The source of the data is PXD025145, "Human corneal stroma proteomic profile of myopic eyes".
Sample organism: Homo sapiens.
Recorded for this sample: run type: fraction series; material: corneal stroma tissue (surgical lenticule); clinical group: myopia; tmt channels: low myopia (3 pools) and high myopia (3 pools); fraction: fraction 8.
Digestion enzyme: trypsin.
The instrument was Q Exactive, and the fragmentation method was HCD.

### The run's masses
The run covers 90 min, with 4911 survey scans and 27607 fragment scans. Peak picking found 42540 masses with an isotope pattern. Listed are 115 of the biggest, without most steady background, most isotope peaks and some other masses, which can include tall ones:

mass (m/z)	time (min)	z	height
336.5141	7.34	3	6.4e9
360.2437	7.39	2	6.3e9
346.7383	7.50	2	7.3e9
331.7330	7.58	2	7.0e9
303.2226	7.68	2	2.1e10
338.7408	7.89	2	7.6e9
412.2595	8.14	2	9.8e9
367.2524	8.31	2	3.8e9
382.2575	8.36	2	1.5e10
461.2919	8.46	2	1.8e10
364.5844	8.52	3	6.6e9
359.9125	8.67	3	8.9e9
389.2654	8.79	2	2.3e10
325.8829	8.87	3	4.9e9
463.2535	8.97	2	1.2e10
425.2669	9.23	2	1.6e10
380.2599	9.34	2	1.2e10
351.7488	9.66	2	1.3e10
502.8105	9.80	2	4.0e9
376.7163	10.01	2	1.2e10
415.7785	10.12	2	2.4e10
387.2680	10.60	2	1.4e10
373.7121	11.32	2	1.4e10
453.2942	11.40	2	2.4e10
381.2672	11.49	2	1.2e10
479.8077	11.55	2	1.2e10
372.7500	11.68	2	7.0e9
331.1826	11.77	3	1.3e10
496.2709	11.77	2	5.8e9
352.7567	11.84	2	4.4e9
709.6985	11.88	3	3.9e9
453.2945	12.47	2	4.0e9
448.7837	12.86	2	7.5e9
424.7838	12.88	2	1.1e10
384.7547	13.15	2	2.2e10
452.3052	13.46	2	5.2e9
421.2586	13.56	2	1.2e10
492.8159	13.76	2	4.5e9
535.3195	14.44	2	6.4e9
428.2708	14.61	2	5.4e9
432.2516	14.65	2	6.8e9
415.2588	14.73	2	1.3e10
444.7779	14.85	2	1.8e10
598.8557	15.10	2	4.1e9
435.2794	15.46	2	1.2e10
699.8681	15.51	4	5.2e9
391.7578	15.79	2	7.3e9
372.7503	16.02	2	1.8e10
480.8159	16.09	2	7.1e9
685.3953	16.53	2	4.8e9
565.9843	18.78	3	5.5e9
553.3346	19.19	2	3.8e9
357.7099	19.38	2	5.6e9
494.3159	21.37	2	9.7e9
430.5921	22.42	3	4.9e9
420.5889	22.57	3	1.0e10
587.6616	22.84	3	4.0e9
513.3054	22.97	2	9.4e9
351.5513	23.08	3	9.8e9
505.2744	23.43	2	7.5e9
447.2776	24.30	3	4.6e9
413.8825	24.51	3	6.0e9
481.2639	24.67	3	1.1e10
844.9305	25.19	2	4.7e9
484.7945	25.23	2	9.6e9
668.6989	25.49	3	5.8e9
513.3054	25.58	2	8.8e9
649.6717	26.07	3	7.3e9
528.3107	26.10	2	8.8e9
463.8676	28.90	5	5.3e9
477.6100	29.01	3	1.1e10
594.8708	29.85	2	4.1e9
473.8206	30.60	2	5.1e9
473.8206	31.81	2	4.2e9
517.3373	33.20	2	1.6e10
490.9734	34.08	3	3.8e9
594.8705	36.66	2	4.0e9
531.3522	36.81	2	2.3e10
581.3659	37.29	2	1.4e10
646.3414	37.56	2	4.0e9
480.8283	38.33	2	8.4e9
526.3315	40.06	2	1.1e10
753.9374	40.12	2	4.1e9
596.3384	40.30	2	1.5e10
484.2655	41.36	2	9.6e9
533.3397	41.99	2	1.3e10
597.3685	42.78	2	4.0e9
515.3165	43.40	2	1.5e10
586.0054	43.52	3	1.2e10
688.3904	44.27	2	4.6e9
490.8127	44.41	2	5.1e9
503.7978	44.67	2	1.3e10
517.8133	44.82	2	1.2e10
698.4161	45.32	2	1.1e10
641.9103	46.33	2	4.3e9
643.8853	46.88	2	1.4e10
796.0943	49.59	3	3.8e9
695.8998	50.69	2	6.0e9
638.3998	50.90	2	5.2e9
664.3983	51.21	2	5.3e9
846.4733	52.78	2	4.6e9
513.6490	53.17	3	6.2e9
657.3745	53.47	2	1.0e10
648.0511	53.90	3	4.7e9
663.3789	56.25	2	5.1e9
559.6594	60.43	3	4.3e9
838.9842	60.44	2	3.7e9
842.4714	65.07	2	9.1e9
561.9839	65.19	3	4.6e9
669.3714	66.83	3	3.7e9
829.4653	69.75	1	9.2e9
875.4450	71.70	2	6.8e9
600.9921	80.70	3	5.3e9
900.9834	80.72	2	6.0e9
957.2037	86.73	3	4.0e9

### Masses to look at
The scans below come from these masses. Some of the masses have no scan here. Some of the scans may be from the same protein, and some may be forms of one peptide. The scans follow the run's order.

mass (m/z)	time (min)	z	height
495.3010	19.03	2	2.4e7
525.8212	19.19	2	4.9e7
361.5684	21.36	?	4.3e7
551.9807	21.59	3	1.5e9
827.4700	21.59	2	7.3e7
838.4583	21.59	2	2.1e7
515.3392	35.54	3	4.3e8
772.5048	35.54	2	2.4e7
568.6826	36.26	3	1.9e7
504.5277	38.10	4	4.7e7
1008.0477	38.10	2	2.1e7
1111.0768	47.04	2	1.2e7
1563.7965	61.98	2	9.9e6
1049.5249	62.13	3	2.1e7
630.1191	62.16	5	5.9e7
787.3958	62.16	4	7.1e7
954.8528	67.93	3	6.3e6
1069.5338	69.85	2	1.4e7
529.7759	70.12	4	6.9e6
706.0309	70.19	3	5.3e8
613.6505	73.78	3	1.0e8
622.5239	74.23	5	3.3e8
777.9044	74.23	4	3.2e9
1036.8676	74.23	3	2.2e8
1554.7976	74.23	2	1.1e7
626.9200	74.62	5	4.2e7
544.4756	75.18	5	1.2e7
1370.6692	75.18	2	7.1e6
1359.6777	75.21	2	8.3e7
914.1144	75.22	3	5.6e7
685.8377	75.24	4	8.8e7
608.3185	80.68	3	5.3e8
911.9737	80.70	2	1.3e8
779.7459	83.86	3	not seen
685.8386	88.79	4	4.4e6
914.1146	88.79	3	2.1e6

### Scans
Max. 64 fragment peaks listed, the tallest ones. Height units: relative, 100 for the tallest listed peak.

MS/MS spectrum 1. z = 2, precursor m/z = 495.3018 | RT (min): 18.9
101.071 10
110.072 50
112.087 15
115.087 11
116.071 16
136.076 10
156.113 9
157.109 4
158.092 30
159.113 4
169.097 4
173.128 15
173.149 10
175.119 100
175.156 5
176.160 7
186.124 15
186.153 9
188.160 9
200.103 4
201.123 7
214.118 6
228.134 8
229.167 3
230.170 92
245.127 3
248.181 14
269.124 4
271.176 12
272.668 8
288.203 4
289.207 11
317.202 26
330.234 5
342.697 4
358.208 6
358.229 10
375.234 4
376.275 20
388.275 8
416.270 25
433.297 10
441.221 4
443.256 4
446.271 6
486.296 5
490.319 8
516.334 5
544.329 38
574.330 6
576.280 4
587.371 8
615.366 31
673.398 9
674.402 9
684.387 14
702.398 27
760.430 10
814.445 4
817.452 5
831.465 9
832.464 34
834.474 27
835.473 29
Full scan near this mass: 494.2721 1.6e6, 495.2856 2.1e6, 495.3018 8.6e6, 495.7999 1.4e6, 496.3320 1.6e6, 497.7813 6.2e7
Best match: (+229.16)-SVQASLR, 0.99
Ion assignments:
175.119 → y1
230.170 → whole tag
544.329 → b3
615.366 → b4
158.092 → y1-NH3
702.398 → b5
317.202 → b1
416.270 → b2
112.087 → imm(R-NH3)
684.387 → b5-H2O
271.176 → y2-NH3
289.207 → a1
101.071 → imm(Q)
674.402 → a5
673.398 → y6
388.275 → a2
587.371 → a4
358.208 → y3-NH3
574.330 → y5
446.271 → y4
486.296 → precursor-H2O²⁺
516.334 → a3
288.203 → y2
375.234 → y3
157.109 → y1-H2O

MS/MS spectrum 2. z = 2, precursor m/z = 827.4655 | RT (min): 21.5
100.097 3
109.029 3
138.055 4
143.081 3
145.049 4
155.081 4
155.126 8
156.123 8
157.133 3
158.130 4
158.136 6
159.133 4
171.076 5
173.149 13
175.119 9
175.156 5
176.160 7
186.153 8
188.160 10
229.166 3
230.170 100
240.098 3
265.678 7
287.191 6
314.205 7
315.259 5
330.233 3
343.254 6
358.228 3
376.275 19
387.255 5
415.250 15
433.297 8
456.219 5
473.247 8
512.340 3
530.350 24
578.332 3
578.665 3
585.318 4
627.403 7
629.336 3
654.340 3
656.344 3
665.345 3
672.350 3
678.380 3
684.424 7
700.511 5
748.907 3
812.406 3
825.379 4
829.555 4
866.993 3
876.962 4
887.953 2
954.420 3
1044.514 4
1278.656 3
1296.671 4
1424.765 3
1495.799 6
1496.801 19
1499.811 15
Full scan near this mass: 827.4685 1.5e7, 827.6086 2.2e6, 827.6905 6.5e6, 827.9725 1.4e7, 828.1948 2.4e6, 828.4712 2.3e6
Best match: (+229.16)-LK(+229.16)EC(+57.02)C(+57.02)EK(+229.16), 0.50 / (+229.16)-IK(+229.16)EC(+57.02)C(+57.02)EK(+229.16), 0.40
The I/L forms fit the peaks equally well.
Ion assignments under the best match:
230.170 → whole tag
376.275 → y1
343.254 → b1
700.511 → b2
315.259 → a1
825.379 → y4
829.555 → b3
954.420 → y5
656.344 → y6²⁺
665.345 → y3
1278.656 → b6

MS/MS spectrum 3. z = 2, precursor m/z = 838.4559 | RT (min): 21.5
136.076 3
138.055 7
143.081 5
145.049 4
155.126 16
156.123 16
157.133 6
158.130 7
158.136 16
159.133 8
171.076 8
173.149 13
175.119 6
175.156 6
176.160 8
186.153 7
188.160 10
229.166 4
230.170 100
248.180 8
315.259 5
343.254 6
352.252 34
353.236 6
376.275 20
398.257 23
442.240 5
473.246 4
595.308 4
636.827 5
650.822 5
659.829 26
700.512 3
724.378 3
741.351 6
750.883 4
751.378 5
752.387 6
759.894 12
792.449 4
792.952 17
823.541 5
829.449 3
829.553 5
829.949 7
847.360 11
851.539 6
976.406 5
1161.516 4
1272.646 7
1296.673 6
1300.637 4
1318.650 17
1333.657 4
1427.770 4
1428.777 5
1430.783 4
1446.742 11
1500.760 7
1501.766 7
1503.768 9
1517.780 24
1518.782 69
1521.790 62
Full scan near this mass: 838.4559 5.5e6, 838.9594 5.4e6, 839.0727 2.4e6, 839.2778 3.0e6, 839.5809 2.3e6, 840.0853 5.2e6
Best match: (+229.16)-LK(+229.16)EC(+57.02)C(+57.02)EK(+229.16) + a sodium ion in place of a proton (+21.982 Da) (site open), 0.35 / none of these, 0.65
Ion assignments:
230.170 → whole tag
376.275 → y1
847.360 → y4
1272.646 → a6
829.949 → precursor-NH3²⁺
343.254 → b1
976.406 → y5
650.822 → b6²⁺
315.259 → a1
829.553 → b3
1300.637 → b6
1333.657 → y6
829.449 → precursor-H2O²⁺
700.512 → b2

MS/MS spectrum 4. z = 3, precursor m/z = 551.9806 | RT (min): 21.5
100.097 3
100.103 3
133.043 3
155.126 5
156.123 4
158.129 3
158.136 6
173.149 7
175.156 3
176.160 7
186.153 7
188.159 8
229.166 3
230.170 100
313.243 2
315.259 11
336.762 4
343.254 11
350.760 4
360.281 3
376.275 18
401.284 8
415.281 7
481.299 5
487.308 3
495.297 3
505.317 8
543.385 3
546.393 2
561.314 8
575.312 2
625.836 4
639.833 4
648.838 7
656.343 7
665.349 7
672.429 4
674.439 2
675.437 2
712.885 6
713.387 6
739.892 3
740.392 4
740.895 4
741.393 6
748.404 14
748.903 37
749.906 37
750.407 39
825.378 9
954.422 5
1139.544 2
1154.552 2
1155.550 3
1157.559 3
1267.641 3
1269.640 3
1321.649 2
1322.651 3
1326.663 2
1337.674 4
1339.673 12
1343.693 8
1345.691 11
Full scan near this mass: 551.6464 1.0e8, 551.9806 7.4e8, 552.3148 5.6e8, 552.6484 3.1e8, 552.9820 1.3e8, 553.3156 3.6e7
Best match: (+229.16)-LK(+229.16)EC(+57.02)C(+57.02)EK(+229.16), 0.55 / (+229.16)-IK(+229.16)EC(+57.02)C(+57.02)EK(+229.16), 0.45
The I/L forms fit the peaks equally well.
Ion assignments under the best match:
230.170 → whole tag
376.275 → y1
343.254 → b1
315.259 → a1
825.378 → y4
505.317 → y2
656.343 → y6²⁺
415.281 → b3²⁺
665.349 → y3
954.422 → y5
350.760 → b2²⁺
639.833 → b6²⁺
495.297 → b4²⁺
133.043 → imm(C(cam))
487.308 → y2-H2O
575.312 → b5²⁺

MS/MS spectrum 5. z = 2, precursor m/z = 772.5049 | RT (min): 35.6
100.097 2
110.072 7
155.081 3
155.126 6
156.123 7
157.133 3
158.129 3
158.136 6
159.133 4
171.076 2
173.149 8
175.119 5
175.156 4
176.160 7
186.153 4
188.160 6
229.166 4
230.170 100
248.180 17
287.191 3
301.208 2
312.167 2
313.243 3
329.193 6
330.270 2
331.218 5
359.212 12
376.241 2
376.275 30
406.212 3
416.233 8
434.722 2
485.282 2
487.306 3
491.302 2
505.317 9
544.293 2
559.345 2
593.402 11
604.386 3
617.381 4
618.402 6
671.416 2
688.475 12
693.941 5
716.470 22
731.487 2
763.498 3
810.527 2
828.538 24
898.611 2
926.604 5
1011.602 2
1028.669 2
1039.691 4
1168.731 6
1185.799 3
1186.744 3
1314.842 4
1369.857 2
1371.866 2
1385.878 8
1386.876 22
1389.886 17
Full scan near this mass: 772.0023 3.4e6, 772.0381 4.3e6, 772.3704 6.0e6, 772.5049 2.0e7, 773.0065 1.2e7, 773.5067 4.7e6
Best match: (+229.16)-EK(+229.16)PLLEK(+229.16), 0.99
Ion assignments:
230.170 → whole tag
376.275 → y1
828.538 → y5
716.470 → b2
359.212 → b1
688.475 → a2
593.402 → y6²⁺
505.317 → y2
618.402 → y3
1168.731 → b6
926.604 → b4
331.218 → a1
1039.691 → b5
763.498 → precursor-H2O²⁺
1185.799 → y6
487.306 → y2-H2O
898.611 → a4
810.527 → y5-H2O
731.487 → y4

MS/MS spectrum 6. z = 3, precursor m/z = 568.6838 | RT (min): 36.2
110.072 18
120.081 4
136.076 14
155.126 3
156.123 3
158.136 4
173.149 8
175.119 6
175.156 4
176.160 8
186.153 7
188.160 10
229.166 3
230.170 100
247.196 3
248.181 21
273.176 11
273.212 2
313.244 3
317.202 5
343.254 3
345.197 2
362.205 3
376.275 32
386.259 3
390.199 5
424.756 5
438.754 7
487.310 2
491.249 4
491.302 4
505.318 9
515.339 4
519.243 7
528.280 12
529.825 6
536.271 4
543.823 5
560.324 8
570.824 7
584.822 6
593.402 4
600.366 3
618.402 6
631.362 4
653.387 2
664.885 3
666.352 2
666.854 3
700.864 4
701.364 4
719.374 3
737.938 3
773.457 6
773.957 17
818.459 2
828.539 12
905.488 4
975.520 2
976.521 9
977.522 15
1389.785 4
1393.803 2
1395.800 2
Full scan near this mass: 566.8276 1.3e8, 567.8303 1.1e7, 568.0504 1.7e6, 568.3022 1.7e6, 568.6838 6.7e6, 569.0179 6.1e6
Compared with scan 5, this peptide measures about 160.03 Da heavier. The peaks in common include scan 5's y1, y2, y3, y5 and y6²⁺. Shifted by that mass: that scan's b1 to 519.243 (b2 here).
Best match: (+229.16)-C(+57.02)EK(+229.16)PLLEK(+229.16), 0.99
Ion assignments:
230.170 → whole tag
376.275 → y1
828.539 → y5
505.318 → y2
438.754 → b3²⁺
519.243 → b2
618.402 → y3
390.199 → b1
543.823 → b5²⁺
593.402 → y6²⁺
491.249 → a2
362.205 → a1
664.885 → b7²⁺
600.366 → b6²⁺
487.310 → y2-H2O

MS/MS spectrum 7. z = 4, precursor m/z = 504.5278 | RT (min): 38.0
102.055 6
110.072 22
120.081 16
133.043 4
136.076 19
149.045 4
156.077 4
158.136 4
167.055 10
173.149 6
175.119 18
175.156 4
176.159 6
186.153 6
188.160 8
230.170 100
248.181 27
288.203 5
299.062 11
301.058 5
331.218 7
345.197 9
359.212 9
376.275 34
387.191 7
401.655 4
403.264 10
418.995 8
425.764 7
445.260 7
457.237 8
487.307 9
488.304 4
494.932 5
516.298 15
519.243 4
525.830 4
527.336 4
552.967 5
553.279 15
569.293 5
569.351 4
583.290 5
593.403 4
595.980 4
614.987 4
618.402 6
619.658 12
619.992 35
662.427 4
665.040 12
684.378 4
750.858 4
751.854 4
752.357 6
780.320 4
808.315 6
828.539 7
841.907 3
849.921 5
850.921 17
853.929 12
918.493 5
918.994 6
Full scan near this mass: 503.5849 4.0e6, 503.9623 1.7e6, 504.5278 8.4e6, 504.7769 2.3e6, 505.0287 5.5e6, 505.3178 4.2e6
Best match: (+229.16)-EC(+57.02)C(+57.02)EK(+229.16)PLLEK(+229.16) with a sodium ion in place of a proton (+21.982 Da) (unlocalised), 0.40 / none of these, 0.60
Ion assignments:
230.170 → whole tag
376.275 → y1
403.264 → y6³⁺
359.212 → b1
331.218 → a1
425.764 → y5²⁺
102.055 → imm(E)
808.315 → b4
583.290 → b5²⁺
552.967 → y9³⁺
133.043 → imm(C(cam))
780.320 → a4
519.243 → b2

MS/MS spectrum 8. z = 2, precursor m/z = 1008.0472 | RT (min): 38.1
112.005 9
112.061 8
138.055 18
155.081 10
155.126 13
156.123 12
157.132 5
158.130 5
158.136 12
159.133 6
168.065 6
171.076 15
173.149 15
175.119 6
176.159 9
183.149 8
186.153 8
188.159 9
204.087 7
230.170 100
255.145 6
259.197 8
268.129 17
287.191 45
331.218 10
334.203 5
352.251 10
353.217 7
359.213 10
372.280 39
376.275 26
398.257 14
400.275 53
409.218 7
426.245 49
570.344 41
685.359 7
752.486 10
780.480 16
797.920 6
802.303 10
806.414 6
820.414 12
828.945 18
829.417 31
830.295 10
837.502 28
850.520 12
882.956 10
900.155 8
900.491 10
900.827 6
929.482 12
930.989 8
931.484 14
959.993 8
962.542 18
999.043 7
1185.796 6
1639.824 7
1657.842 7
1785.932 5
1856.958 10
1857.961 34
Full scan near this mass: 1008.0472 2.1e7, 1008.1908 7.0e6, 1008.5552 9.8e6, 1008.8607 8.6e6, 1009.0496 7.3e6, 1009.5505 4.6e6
Best match: no confident match

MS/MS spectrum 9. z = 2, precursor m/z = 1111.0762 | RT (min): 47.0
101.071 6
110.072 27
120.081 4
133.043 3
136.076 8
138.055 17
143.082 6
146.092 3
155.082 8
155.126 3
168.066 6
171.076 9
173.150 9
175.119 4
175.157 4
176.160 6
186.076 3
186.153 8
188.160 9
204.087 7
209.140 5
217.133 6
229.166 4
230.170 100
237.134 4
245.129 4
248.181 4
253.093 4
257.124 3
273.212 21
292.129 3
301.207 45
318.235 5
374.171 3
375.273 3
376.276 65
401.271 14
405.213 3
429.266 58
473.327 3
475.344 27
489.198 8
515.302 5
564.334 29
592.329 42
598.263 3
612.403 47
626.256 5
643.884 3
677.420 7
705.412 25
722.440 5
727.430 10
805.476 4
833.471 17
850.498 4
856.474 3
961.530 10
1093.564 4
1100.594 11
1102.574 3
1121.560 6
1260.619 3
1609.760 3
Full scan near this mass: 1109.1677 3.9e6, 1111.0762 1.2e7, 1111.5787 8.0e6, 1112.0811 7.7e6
Best match: (+229.16)-AQYLQQC(+57.02)PFEDHVK(+229.16), 0.99
Ion assignments:
230.170 → whole tag
376.276 → y1
429.266 → b2
612.403 → y3
301.207 → b1
592.329 → b3
564.334 → a3
110.072 → imm(H)
475.344 → y2
705.412 → b4
273.212 → a1
833.471 → b5
401.271 → a2
1100.594 → y7
961.530 → b6
727.430 → y4
136.076 → imm(Y)
489.198 → int PFED
677.420 → a4
101.071 → imm(Q)
217.133 → int PF-CO
1121.560 → b7
209.140 → int HV-CO
626.256 → int PFEDH
805.476 → a5
237.134 → int HV
1093.564 → a7
253.093 → int DH
245.129 → int PF
120.081 → imm(F)
257.124 → int QQ
1260.619 → y8
1609.760 → b11
405.213 → int QYL
133.043 → imm(C(cam))
856.474 → y5
292.129 → int QY
374.171 → int PFE

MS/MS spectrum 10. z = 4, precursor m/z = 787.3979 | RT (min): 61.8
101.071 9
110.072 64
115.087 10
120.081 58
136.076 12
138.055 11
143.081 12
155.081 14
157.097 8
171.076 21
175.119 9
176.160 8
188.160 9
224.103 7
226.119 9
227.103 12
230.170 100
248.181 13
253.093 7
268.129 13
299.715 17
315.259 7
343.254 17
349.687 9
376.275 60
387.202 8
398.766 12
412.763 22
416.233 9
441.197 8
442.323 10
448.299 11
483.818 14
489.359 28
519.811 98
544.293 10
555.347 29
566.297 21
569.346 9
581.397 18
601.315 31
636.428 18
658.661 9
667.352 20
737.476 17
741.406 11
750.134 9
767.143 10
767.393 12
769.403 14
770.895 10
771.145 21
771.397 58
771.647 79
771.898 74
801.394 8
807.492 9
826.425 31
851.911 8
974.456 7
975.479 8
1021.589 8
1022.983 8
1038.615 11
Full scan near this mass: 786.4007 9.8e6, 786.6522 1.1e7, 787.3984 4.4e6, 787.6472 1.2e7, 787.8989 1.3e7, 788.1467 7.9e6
Best match: (+229.16)-LVRPEVDVM(+15.99)C(+57.02)TAFHDNEETFLK(+229.16), carrying a sodium ion in place of a proton (+21.982 Da) at an undetermined site, 0.90
Ion assignments:
230.170 → whole tag
519.811 → b7²⁺
771.647 → precursor-CH4SO⁴⁺ M+1
771.898 → precursor-CH4SO⁴⁺ M+2
110.072 → imm(H)
376.275 → y1
120.081 → imm(F)
771.397 → precursor-CH4SO⁴⁺
489.359 → y2
412.763 → b5²⁺
566.297 → y7²⁺
581.397 → b3-NH3
636.428 → y3
737.476 → y4
343.254 → b1
299.715 → b3²⁺
1038.615 → b7
442.323 → b2
807.492 → b5-NH3
569.346 → b8²⁺
801.394 → y11²⁺
851.911 → y12²⁺
1021.589 → b7-NH3
441.197 → int PEVD
315.259 → a1

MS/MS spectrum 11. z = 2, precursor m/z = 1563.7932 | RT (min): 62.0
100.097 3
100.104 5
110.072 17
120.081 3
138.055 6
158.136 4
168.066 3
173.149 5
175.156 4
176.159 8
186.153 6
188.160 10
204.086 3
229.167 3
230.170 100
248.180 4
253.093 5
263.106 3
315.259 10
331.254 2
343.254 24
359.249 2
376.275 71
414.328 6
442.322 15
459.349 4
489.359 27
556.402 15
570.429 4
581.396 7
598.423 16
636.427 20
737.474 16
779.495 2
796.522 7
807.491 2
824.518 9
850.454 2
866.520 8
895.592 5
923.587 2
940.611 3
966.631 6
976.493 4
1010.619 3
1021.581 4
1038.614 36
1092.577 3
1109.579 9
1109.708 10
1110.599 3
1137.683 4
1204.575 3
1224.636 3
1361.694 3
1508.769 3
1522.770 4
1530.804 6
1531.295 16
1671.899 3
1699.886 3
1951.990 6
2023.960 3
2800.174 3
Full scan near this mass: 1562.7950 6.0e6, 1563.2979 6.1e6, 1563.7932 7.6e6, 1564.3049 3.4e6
Best match: (+229.16)-LVRPEVDVM(+15.99)C(+57.02)TAFHDNEETFLK(+229.16) picked at isotope +2, 0.99
Ion assignments:
230.170 → whole tag
376.275 → y1
1038.614 → b7
489.359 → y2
343.254 → b1
636.427 → y3
110.072 → imm(H)
737.474 → y4
1531.295 → precursor-CH4SO²⁺ M+1
598.423 → b3
442.322 → b2
315.259 → a1
824.518 → b5
866.520 → y5
581.396 → b3-NH3
796.522 → a5
1530.804 → precursor-CH4SO²⁺
414.328 → a2
1951.990 → b15-CH4SO
253.093 → int HD
895.592 → a6
1021.581 → b7-NH3
570.429 → a3
1137.683 → b8
1092.577 → y7-NH3
1224.636 → y8
1508.769 → y10
1010.619 → a7
1361.694 → y9
120.081 → imm(F)
807.491 → b5-NH3
359.249 → y1-NH3
923.587 → b6

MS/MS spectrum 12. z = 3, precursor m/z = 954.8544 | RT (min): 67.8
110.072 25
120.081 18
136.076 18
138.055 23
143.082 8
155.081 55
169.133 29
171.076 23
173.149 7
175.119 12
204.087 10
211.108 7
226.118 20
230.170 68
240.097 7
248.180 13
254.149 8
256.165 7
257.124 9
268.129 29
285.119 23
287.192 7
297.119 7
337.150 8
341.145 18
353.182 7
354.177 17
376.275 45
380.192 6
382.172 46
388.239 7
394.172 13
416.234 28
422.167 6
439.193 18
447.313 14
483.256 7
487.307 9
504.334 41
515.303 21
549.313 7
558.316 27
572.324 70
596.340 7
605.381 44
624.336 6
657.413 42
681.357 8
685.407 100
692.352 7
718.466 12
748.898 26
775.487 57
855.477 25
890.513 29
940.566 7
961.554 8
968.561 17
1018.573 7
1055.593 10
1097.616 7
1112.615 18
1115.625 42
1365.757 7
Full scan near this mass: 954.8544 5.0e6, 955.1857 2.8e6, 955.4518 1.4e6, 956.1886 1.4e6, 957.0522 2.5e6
Best match: unknown

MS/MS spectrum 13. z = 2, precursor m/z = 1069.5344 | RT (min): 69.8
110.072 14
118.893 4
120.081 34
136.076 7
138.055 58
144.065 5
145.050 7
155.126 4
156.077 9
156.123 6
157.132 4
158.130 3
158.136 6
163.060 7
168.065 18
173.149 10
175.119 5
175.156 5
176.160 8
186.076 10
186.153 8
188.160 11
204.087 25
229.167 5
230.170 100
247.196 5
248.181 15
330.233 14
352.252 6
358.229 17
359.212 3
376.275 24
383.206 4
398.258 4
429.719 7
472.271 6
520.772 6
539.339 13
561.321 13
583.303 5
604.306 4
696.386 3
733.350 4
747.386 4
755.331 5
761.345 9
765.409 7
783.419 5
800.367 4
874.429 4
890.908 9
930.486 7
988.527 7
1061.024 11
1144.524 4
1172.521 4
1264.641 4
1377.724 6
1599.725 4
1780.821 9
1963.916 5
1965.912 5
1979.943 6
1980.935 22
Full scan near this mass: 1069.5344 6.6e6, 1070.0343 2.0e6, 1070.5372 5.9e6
Best match: (+229.16)-QNC(+57.02)ELFEQLGEYK(+229.16) with a sodium ion in place of a proton (+21.982 Da) (unlocalised), 0.90
Ion assignments:
230.170 → whole tag
120.081 → imm(F)
376.275 → y1
358.229 → b1
330.233 → a1
539.339 → y2
1061.024 → precursor-NH3²⁺
761.345 → b4
136.076 → imm(Y)
472.271 → b2
1377.724 → y9
733.350 → a4
1144.524 → a7
1599.725 → b11
1172.521 → b7
874.429 → b5
604.306 → a3
1264.641 → y8

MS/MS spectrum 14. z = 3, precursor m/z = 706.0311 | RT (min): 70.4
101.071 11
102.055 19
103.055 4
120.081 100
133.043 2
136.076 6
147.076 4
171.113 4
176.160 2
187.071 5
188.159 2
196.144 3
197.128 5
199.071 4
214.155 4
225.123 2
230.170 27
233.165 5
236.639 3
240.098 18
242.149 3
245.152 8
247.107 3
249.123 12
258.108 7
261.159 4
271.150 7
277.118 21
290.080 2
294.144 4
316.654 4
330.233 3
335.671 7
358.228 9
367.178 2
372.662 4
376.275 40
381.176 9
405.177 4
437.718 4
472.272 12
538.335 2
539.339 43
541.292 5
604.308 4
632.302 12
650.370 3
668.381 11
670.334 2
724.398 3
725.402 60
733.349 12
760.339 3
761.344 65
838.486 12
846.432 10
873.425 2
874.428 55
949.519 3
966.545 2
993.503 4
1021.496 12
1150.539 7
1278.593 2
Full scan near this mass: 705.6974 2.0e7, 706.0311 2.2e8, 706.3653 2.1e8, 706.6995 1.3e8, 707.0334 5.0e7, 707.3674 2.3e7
Compared with scan 13, this peptide measures about 21.98 Da lighter. Recurring here: scan 13's b1, b2, b4, b5, y1 and y2. Moved by the same mass: that scan's b7 to 1150.539.
Best match: (+229.16)-QNC(+57.02)ELFEQLGEYK(+229.16), 0.99
Ion assignments:
120.081 → imm(F)
761.344 → b4
725.402 → y4
874.428 → b5
539.339 → y2
376.275 → y1
230.170 → whole tag
277.118 → int FE
102.055 → imm(E)
240.098 → int EQ-H2O
1021.496 → b6
733.349 → a4
838.486 → y5
249.123 → int FE-CO
472.272 → b2
632.302 → b3
101.071 → imm(Q)
668.381 → y3
846.432 → a5
358.228 → b1
1150.539 → b7
258.108 → int EQ
136.076 → imm(Y)
187.071 → int GE
233.165 → int LF-CO
214.155 → int QL-CO
604.308 → a3
993.503 → a6
405.177 → int FEQ
261.159 → int LF
171.113 → int LG
242.149 → int QL
330.233 → a1
650.370 → y3-H2O
949.519 → y6-NH3
290.080 → int C(+57.02)E
1278.593 → b8
133.043 → imm(C(cam))
966.545 → y6

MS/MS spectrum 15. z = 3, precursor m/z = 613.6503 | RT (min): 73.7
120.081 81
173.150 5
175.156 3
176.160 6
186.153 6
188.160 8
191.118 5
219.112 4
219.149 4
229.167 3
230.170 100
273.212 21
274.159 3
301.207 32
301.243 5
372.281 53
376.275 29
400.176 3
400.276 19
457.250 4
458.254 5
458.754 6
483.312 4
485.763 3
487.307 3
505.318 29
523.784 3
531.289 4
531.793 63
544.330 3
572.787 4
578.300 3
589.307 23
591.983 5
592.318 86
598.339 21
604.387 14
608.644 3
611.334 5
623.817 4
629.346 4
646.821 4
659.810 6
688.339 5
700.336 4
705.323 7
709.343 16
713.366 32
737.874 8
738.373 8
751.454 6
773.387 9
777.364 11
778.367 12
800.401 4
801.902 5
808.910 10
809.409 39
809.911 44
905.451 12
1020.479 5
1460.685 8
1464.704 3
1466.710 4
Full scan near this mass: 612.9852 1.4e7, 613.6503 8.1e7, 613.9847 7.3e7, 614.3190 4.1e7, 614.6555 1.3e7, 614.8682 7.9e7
Best match: unknown

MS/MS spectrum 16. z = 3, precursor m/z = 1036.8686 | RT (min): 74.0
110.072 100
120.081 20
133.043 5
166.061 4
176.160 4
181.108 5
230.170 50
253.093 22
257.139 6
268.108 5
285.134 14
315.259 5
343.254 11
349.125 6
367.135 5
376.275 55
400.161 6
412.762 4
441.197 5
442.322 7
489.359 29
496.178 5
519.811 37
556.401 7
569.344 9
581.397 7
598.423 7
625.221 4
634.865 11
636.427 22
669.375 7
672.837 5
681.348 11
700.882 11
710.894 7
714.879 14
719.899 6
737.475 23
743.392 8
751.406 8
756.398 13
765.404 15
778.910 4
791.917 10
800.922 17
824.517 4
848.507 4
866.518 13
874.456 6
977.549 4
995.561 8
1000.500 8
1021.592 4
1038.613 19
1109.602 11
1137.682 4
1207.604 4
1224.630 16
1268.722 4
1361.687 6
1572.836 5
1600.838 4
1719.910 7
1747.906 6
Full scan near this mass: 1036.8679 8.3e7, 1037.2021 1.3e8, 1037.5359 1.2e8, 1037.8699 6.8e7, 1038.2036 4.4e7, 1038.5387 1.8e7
Compared with scan 10, the neutral mass is about 37.98 Da lighter. Shared peaks include scan 10's b5²⁺, b7, b7²⁺, b8²⁺, y1, y2, y3 and y4.
Best match: (+229.16)-LVRPEVDVMC(+57.02)TAFHDNEETFLK(+229.16), 0.99
Ion assignments:
110.072 → imm(H)
376.275 → y1
230.170 → whole tag
519.811 → b7²⁺
489.359 → y2
737.475 → y4
253.093 → int HD
636.427 → y3
120.081 → imm(F)
1038.613 → b7
800.922 → b12²⁺
1224.630 → y8
765.404 → b11²⁺
714.879 → b10²⁺
285.134 → int FH
866.518 → y5
756.398 → b11-H2O²⁺
1109.602 → y7
634.865 → b9²⁺
343.254 → b1
681.348 → y9²⁺
791.917 → b12-H2O²⁺
569.344 → b8²⁺
1000.500 → b15²⁺
995.561 → y6
598.423 → b3
1719.910 → a13
442.322 → b2
581.397 → b3-NH3
257.139 → int FH-CO
400.161 → int FHD
1747.906 → b13
1361.687 → y9
874.456 → b13²⁺
496.178 → int HDNE
367.135 → int HDN
672.837 → y9-NH3²⁺
441.197 → int PEVD
133.043 → imm(C(cam))
1572.836 → a12
315.259 → a1
1268.722 → b9
1021.592 → b7-NH3
848.507 → y5-H2O
977.549 → y6-H2O
412.762 → b5²⁺
1600.838 → b12
1207.604 → y8-NH3
824.517 → b5
1137.682 → b8

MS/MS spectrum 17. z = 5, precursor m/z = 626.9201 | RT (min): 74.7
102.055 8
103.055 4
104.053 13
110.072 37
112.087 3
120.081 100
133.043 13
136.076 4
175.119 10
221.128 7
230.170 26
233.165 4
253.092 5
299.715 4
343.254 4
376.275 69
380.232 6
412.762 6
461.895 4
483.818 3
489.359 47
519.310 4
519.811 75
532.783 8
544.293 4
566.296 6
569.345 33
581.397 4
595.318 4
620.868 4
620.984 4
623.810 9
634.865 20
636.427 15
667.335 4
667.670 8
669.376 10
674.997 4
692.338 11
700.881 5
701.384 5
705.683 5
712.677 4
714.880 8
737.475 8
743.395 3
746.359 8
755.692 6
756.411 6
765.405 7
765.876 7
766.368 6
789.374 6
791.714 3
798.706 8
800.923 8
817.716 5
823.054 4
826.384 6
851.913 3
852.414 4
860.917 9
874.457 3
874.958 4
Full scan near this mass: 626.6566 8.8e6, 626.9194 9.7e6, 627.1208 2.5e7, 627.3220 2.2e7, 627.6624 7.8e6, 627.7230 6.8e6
Best match: no confident match

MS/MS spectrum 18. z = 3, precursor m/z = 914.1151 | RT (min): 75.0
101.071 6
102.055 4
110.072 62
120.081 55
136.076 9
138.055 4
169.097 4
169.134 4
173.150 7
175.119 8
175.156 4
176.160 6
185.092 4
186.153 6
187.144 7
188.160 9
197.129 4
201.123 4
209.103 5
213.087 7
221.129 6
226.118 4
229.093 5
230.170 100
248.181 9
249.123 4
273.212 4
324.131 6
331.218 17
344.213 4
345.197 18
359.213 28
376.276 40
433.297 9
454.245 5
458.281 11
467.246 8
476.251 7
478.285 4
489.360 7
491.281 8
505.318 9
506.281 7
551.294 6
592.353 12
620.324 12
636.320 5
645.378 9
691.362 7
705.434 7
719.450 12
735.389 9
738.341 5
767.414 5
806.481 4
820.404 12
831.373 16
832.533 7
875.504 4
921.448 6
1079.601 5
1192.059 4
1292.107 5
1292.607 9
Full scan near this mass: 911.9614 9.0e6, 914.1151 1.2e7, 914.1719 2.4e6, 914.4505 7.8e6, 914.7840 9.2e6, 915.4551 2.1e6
Best match: (+229.16)-EFNAETFTFHADIC(+57.02)TLSEK(+229.16) plus a sodium ion in place of a proton (+21.982 Da), site not determined, 0.90
Ion assignments:
230.170 → whole tag
110.072 → imm(H)
120.081 → imm(F)
376.276 → y1
359.213 → b1
331.218 → a1
831.373 → b12²⁺
620.324 → b3
592.353 → y3
820.404 → b5
505.318 → y2
691.362 → b4
705.434 → y4
506.281 → b2
921.448 → b6
221.129 → int TF-CO
209.103 → int HA
1079.601 → y7
201.123 → int LS
806.481 → y5
102.055 → imm(E)
478.285 → a2
249.123 → int TF
344.213 → y4-H2O²⁺

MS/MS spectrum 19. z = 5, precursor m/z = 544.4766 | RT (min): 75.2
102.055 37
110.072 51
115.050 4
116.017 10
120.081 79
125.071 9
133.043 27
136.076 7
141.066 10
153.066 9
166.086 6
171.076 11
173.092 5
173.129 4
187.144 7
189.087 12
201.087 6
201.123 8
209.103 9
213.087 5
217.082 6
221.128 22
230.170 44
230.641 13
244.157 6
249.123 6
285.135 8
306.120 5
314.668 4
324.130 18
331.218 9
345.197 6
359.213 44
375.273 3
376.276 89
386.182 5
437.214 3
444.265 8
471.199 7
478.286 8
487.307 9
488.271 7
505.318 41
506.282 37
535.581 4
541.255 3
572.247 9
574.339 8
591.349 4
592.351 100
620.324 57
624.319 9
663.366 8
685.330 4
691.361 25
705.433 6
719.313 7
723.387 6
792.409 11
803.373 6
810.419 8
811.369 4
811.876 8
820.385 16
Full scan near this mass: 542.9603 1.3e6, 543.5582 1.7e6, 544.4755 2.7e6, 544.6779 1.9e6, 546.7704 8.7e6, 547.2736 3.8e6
Compared with scan 18, this peptide measures about 21.98 Da lighter. The peaks in common include that scan's b1, b2, b3, b4, y1, y2, y3 and y4. Moved by the same mass, divided by the ion's charge: scan 18's b12²⁺ to 820.385.
Best match: (+229.16)-EFNAETFTFHADIC(+57.02)TLSEK(+229.16), 0.99
Ion assignments:
592.351 → y3
376.276 → y1
120.081 → imm(F)
620.324 → b3
110.072 → imm(H)
359.213 → b1
230.170 → whole tag
505.318 → y2
102.055 → imm(E)
506.282 → b2
133.043 → imm(C(cam))
691.361 → b4
221.128 → int TF-CO
324.130 → int HAD
820.385 → b12²⁺
189.087 → int SE-CO
331.218 → a1
209.103 → int HA
487.307 → y2-H2O
663.366 → a4
811.876 → b12-NH3²⁺
478.286 → a2
285.135 → int FH
201.123 → int LS
574.339 → y3-H2O
488.271 → b2-H2O
471.199 → int FHAD
217.082 → int SE
244.157 → y2-H2O²⁺
705.433 → y4
201.087 → int AE
249.123 → int TF
803.373 → b5-NH3
386.182 → int TFH
173.092 → int AE-CO
173.129 → int LS-CO
437.214 → int HADI

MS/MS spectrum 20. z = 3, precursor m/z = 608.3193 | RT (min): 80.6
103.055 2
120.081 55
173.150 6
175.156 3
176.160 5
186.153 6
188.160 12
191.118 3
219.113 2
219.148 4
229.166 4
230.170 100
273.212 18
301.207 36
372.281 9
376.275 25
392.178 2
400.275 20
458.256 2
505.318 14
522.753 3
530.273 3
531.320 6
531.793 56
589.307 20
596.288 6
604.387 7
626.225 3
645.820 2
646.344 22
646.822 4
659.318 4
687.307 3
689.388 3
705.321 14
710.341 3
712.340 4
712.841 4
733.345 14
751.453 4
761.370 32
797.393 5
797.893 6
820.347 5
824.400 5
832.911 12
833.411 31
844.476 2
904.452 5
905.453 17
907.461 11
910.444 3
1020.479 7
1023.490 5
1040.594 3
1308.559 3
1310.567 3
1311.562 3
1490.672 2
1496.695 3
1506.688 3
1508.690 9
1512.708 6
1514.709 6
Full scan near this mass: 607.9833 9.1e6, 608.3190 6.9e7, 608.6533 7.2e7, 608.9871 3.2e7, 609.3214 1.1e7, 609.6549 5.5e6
Best match: none found

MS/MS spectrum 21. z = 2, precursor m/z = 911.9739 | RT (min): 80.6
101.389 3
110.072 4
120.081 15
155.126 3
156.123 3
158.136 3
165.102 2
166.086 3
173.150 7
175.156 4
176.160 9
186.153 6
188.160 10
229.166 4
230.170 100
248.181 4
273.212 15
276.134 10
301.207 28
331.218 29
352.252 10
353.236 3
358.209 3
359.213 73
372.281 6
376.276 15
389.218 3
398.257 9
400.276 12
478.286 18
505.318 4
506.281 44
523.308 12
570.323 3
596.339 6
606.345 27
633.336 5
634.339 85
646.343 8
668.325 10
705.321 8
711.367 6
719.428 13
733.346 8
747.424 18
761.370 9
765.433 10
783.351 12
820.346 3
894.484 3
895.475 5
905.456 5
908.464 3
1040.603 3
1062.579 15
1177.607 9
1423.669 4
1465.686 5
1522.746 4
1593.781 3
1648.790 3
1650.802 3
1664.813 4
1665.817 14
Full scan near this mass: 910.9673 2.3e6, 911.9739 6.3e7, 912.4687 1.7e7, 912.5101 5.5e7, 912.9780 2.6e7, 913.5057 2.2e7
Best match: (+229.16)-AVMDDFAAFVEK(+229.16) with a sodium ion in place of a proton (+21.982 Da) (unlocalised), 0.40 / none of these, 0.60
Ion assignments:
230.170 → whole tag
301.207 → b1
273.212 → a1
1062.579 → y7
376.276 → y1
120.081 → imm(F)
400.276 → b2
1177.607 → y8
761.370 → b5
646.343 → b4
372.281 → a2
1423.669 → y10
1522.746 → y11

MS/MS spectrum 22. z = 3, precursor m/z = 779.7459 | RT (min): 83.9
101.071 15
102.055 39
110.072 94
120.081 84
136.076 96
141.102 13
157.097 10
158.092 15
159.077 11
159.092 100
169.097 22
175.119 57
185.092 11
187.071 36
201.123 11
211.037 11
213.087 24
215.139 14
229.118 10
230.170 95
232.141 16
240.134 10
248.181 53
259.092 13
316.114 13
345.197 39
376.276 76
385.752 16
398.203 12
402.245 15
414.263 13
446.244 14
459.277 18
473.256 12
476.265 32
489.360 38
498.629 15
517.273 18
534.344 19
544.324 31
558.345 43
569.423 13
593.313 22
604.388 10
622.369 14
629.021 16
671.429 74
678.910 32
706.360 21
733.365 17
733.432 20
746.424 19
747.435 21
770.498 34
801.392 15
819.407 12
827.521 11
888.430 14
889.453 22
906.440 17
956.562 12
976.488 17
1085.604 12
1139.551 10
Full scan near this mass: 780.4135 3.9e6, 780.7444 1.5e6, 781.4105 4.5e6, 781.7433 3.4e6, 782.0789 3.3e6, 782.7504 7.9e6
Best match: (+229.16)-AASVLVGEELYSGVAADLMGR, 0.99
Ion assignments:
136.076 → imm(Y)
230.170 → whole tag
671.429 → b5
175.119 → y1
558.345 → b4
102.055 → imm(E)
770.498 → b6
476.265 → y4
889.453 → y9
459.277 → b3
976.488 → y10
733.365 → y7
232.141 → y2
158.092 → y1-NH3
316.114 → int GEE
1085.604 → b9
956.562 → b8
827.521 → b7
1139.551 → y11

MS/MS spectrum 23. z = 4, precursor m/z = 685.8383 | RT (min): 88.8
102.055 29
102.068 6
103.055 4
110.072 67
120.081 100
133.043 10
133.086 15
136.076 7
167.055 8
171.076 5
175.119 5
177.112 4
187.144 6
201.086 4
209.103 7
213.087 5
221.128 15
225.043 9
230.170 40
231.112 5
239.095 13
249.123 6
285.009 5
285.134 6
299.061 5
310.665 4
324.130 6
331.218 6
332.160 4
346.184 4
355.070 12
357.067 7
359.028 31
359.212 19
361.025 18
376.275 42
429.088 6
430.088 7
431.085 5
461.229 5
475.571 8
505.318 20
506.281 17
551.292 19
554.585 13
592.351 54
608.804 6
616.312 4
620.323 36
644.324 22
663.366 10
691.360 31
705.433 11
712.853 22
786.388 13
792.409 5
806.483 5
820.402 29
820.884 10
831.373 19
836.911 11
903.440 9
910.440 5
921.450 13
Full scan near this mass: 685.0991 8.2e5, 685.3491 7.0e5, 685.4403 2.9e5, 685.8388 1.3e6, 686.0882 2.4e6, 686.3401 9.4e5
The same neutral mass as scan 18, in a different charge state, but 14 min later. Recurring here: scan 18's b5, b6, b12²⁺, y1, y2, y3, y4 and y5.
Best match: (+229.16)-EFNAETFTFHADIC(+57.02)TLSEK(+229.16) + a sodium ion in place of a proton (+21.982 Da) (site open), 0.90
Ion assignments:
120.081 → imm(F)
110.072 → imm(H)
592.351 → y3
376.275 → y1
230.170 → whole tag
620.323 → b3
691.360 → b4
820.402 → b5
102.055 → imm(E)
712.853 → y10²⁺
644.324 → y9²⁺
505.318 → y2
359.212 → b1
831.373 → b12²⁺
506.281 → b2
221.128 → int TF-CO
921.450 → b6
786.388 → y11²⁺
836.911 → y12²⁺
705.433 → y4
663.366 → a4
133.043 → imm(C(cam))
903.440 → b6-H2O
475.571 → y10³⁺
209.103 → int HA
285.134 → int FH
331.218 → a1
608.804 → y8²⁺
249.123 → int TF
806.483 → y5
792.409 → a5
910.440 → y13²⁺
231.112 → int TF-H2O
201.086 → int AE

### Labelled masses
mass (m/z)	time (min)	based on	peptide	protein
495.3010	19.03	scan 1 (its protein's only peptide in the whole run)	(+229.16)-SVQASLR	SUSD2 (rests on one peptide)
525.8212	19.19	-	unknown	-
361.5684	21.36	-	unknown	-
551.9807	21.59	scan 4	(+229.16)-LK(+229.16)EC(+57.02)C(+57.02)EK(+229.16) (I or L uncertain)	ALB (or a close relative)
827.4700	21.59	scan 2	(+229.16)-LK(+229.16)EC(+57.02)C(+57.02)EK(+229.16) (I or L uncertain)	ALB (or a close relative)
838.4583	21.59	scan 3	(+229.16)-LK(+229.16)EC(+57.02)C(+57.02)EK(+229.16) with a sodium ion in place of a proton (+21.982 Da); the site is not settled (only a guess)	ALB (or a close relative), if the peptide is right
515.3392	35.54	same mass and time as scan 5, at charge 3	(+229.16)-EK(+229.16)PLLEK(+229.16)	ALB
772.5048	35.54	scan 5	(+229.16)-EK(+229.16)PLLEK(+229.16)	ALB
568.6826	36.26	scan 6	(+229.16)-C(+57.02)EK(+229.16)PLLEK(+229.16)	ALB
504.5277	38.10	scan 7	(+229.16)-EC(+57.02)C(+57.02)EK(+229.16)PLLEK(+229.16) plus a sodium ion in place of a proton (+21.982 Da), site not determined (only a guess)	ALB, if the peptide is right
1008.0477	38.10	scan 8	unknown	-
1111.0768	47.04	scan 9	(+229.16)-AQYLQQC(+57.02)PFEDHVK(+229.16)	ALB
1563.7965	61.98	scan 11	(+229.16)-LVRPEVDVM(+15.99)C(+57.02)TAFHDNEETFLK(+229.16) picked at isotope +2	ALB
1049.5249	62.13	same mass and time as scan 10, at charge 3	(+229.16)-LVRPEVDVM(+15.99)C(+57.02)TAFHDNEETFLK(+229.16) with a sodium ion in place of a proton (+21.982 Da) (unlocalised)	ALB
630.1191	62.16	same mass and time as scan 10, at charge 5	(+229.16)-LVRPEVDVM(+15.99)C(+57.02)TAFHDNEETFLK(+229.16) with a sodium ion in place of a proton (+21.982 Da); the site is not settled	ALB
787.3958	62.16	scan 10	(+229.16)-LVRPEVDVM(+15.99)C(+57.02)TAFHDNEETFLK(+229.16), carrying a sodium ion in place of a proton (+21.982 Da) at an undetermined site	ALB
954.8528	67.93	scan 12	unknown	-
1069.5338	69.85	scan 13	(+229.16)-QNC(+57.02)ELFEQLGEYK(+229.16) with a sodium ion in place of a proton (+21.982 Da); the site is not settled	ALB
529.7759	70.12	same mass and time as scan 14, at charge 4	(+229.16)-QNC(+57.02)ELFEQLGEYK(+229.16)	ALB
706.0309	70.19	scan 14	(+229.16)-QNC(+57.02)ELFEQLGEYK(+229.16)	ALB
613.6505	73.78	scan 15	unknown	-
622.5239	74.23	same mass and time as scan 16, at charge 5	(+229.16)-LVRPEVDVMC(+57.02)TAFHDNEETFLK(+229.16)	ALB
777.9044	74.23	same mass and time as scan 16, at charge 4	(+229.16)-LVRPEVDVMC(+57.02)TAFHDNEETFLK(+229.16)	ALB
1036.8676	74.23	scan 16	(+229.16)-LVRPEVDVMC(+57.02)TAFHDNEETFLK(+229.16)	ALB
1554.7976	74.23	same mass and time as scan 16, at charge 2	(+229.16)-LVRPEVDVMC(+57.02)TAFHDNEETFLK(+229.16)	ALB
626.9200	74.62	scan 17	unknown	-
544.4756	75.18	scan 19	(+229.16)-EFNAETFTFHADIC(+57.02)TLSEK(+229.16)	ALB
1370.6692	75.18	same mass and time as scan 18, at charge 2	(+229.16)-EFNAETFTFHADIC(+57.02)TLSEK(+229.16) plus a sodium ion in place of a proton (+21.982 Da), site not determined	ALB
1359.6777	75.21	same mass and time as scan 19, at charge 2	(+229.16)-EFNAETFTFHADIC(+57.02)TLSEK(+229.16)	ALB
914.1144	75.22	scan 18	(+229.16)-EFNAETFTFHADIC(+57.02)TLSEK(+229.16), carrying a sodium ion in place of a proton (+21.982 Da) at an undetermined site	ALB
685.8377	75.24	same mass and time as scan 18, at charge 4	(+229.16)-EFNAETFTFHADIC(+57.02)TLSEK(+229.16) with a sodium ion in place of a proton (+21.982 Da) (unlocalised)	ALB
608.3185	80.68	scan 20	unknown	-
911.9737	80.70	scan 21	(+229.16)-AVMDDFAAFVEK(+229.16), carrying a sodium ion in place of a proton (+21.982 Da) at an undetermined site (only a guess)	ALB, if the peptide is right
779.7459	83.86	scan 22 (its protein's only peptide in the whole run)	(+229.16)-AASVLVGEELYSGVAADLMGR	SEMA3B (rests on one peptide)
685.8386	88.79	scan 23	(+229.16)-EFNAETFTFHADIC(+57.02)TLSEK(+229.16), carrying a sodium ion in place of a proton (+21.982 Da) at an undetermined site	ALB
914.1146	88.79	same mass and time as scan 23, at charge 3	(+229.16)-EFNAETFTFHADIC(+57.02)TLSEK(+229.16), carrying a sodium ion in place of a proton (+21.982 Da) at an undetermined site	ALB

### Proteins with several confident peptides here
- Scans 2, 4, 5, 6, 9, 10, 11, 13, 14, 16, 18, 19 and 23: 7 peptides of Albumin (ALB, P02768). These scans cover residues 52-65, 139-160, 299-310, 414-426 and 525-543 of its 609 residues. 1 of the peptides could also come from a close relative. Scans 3, 7 and 21 may belong here too.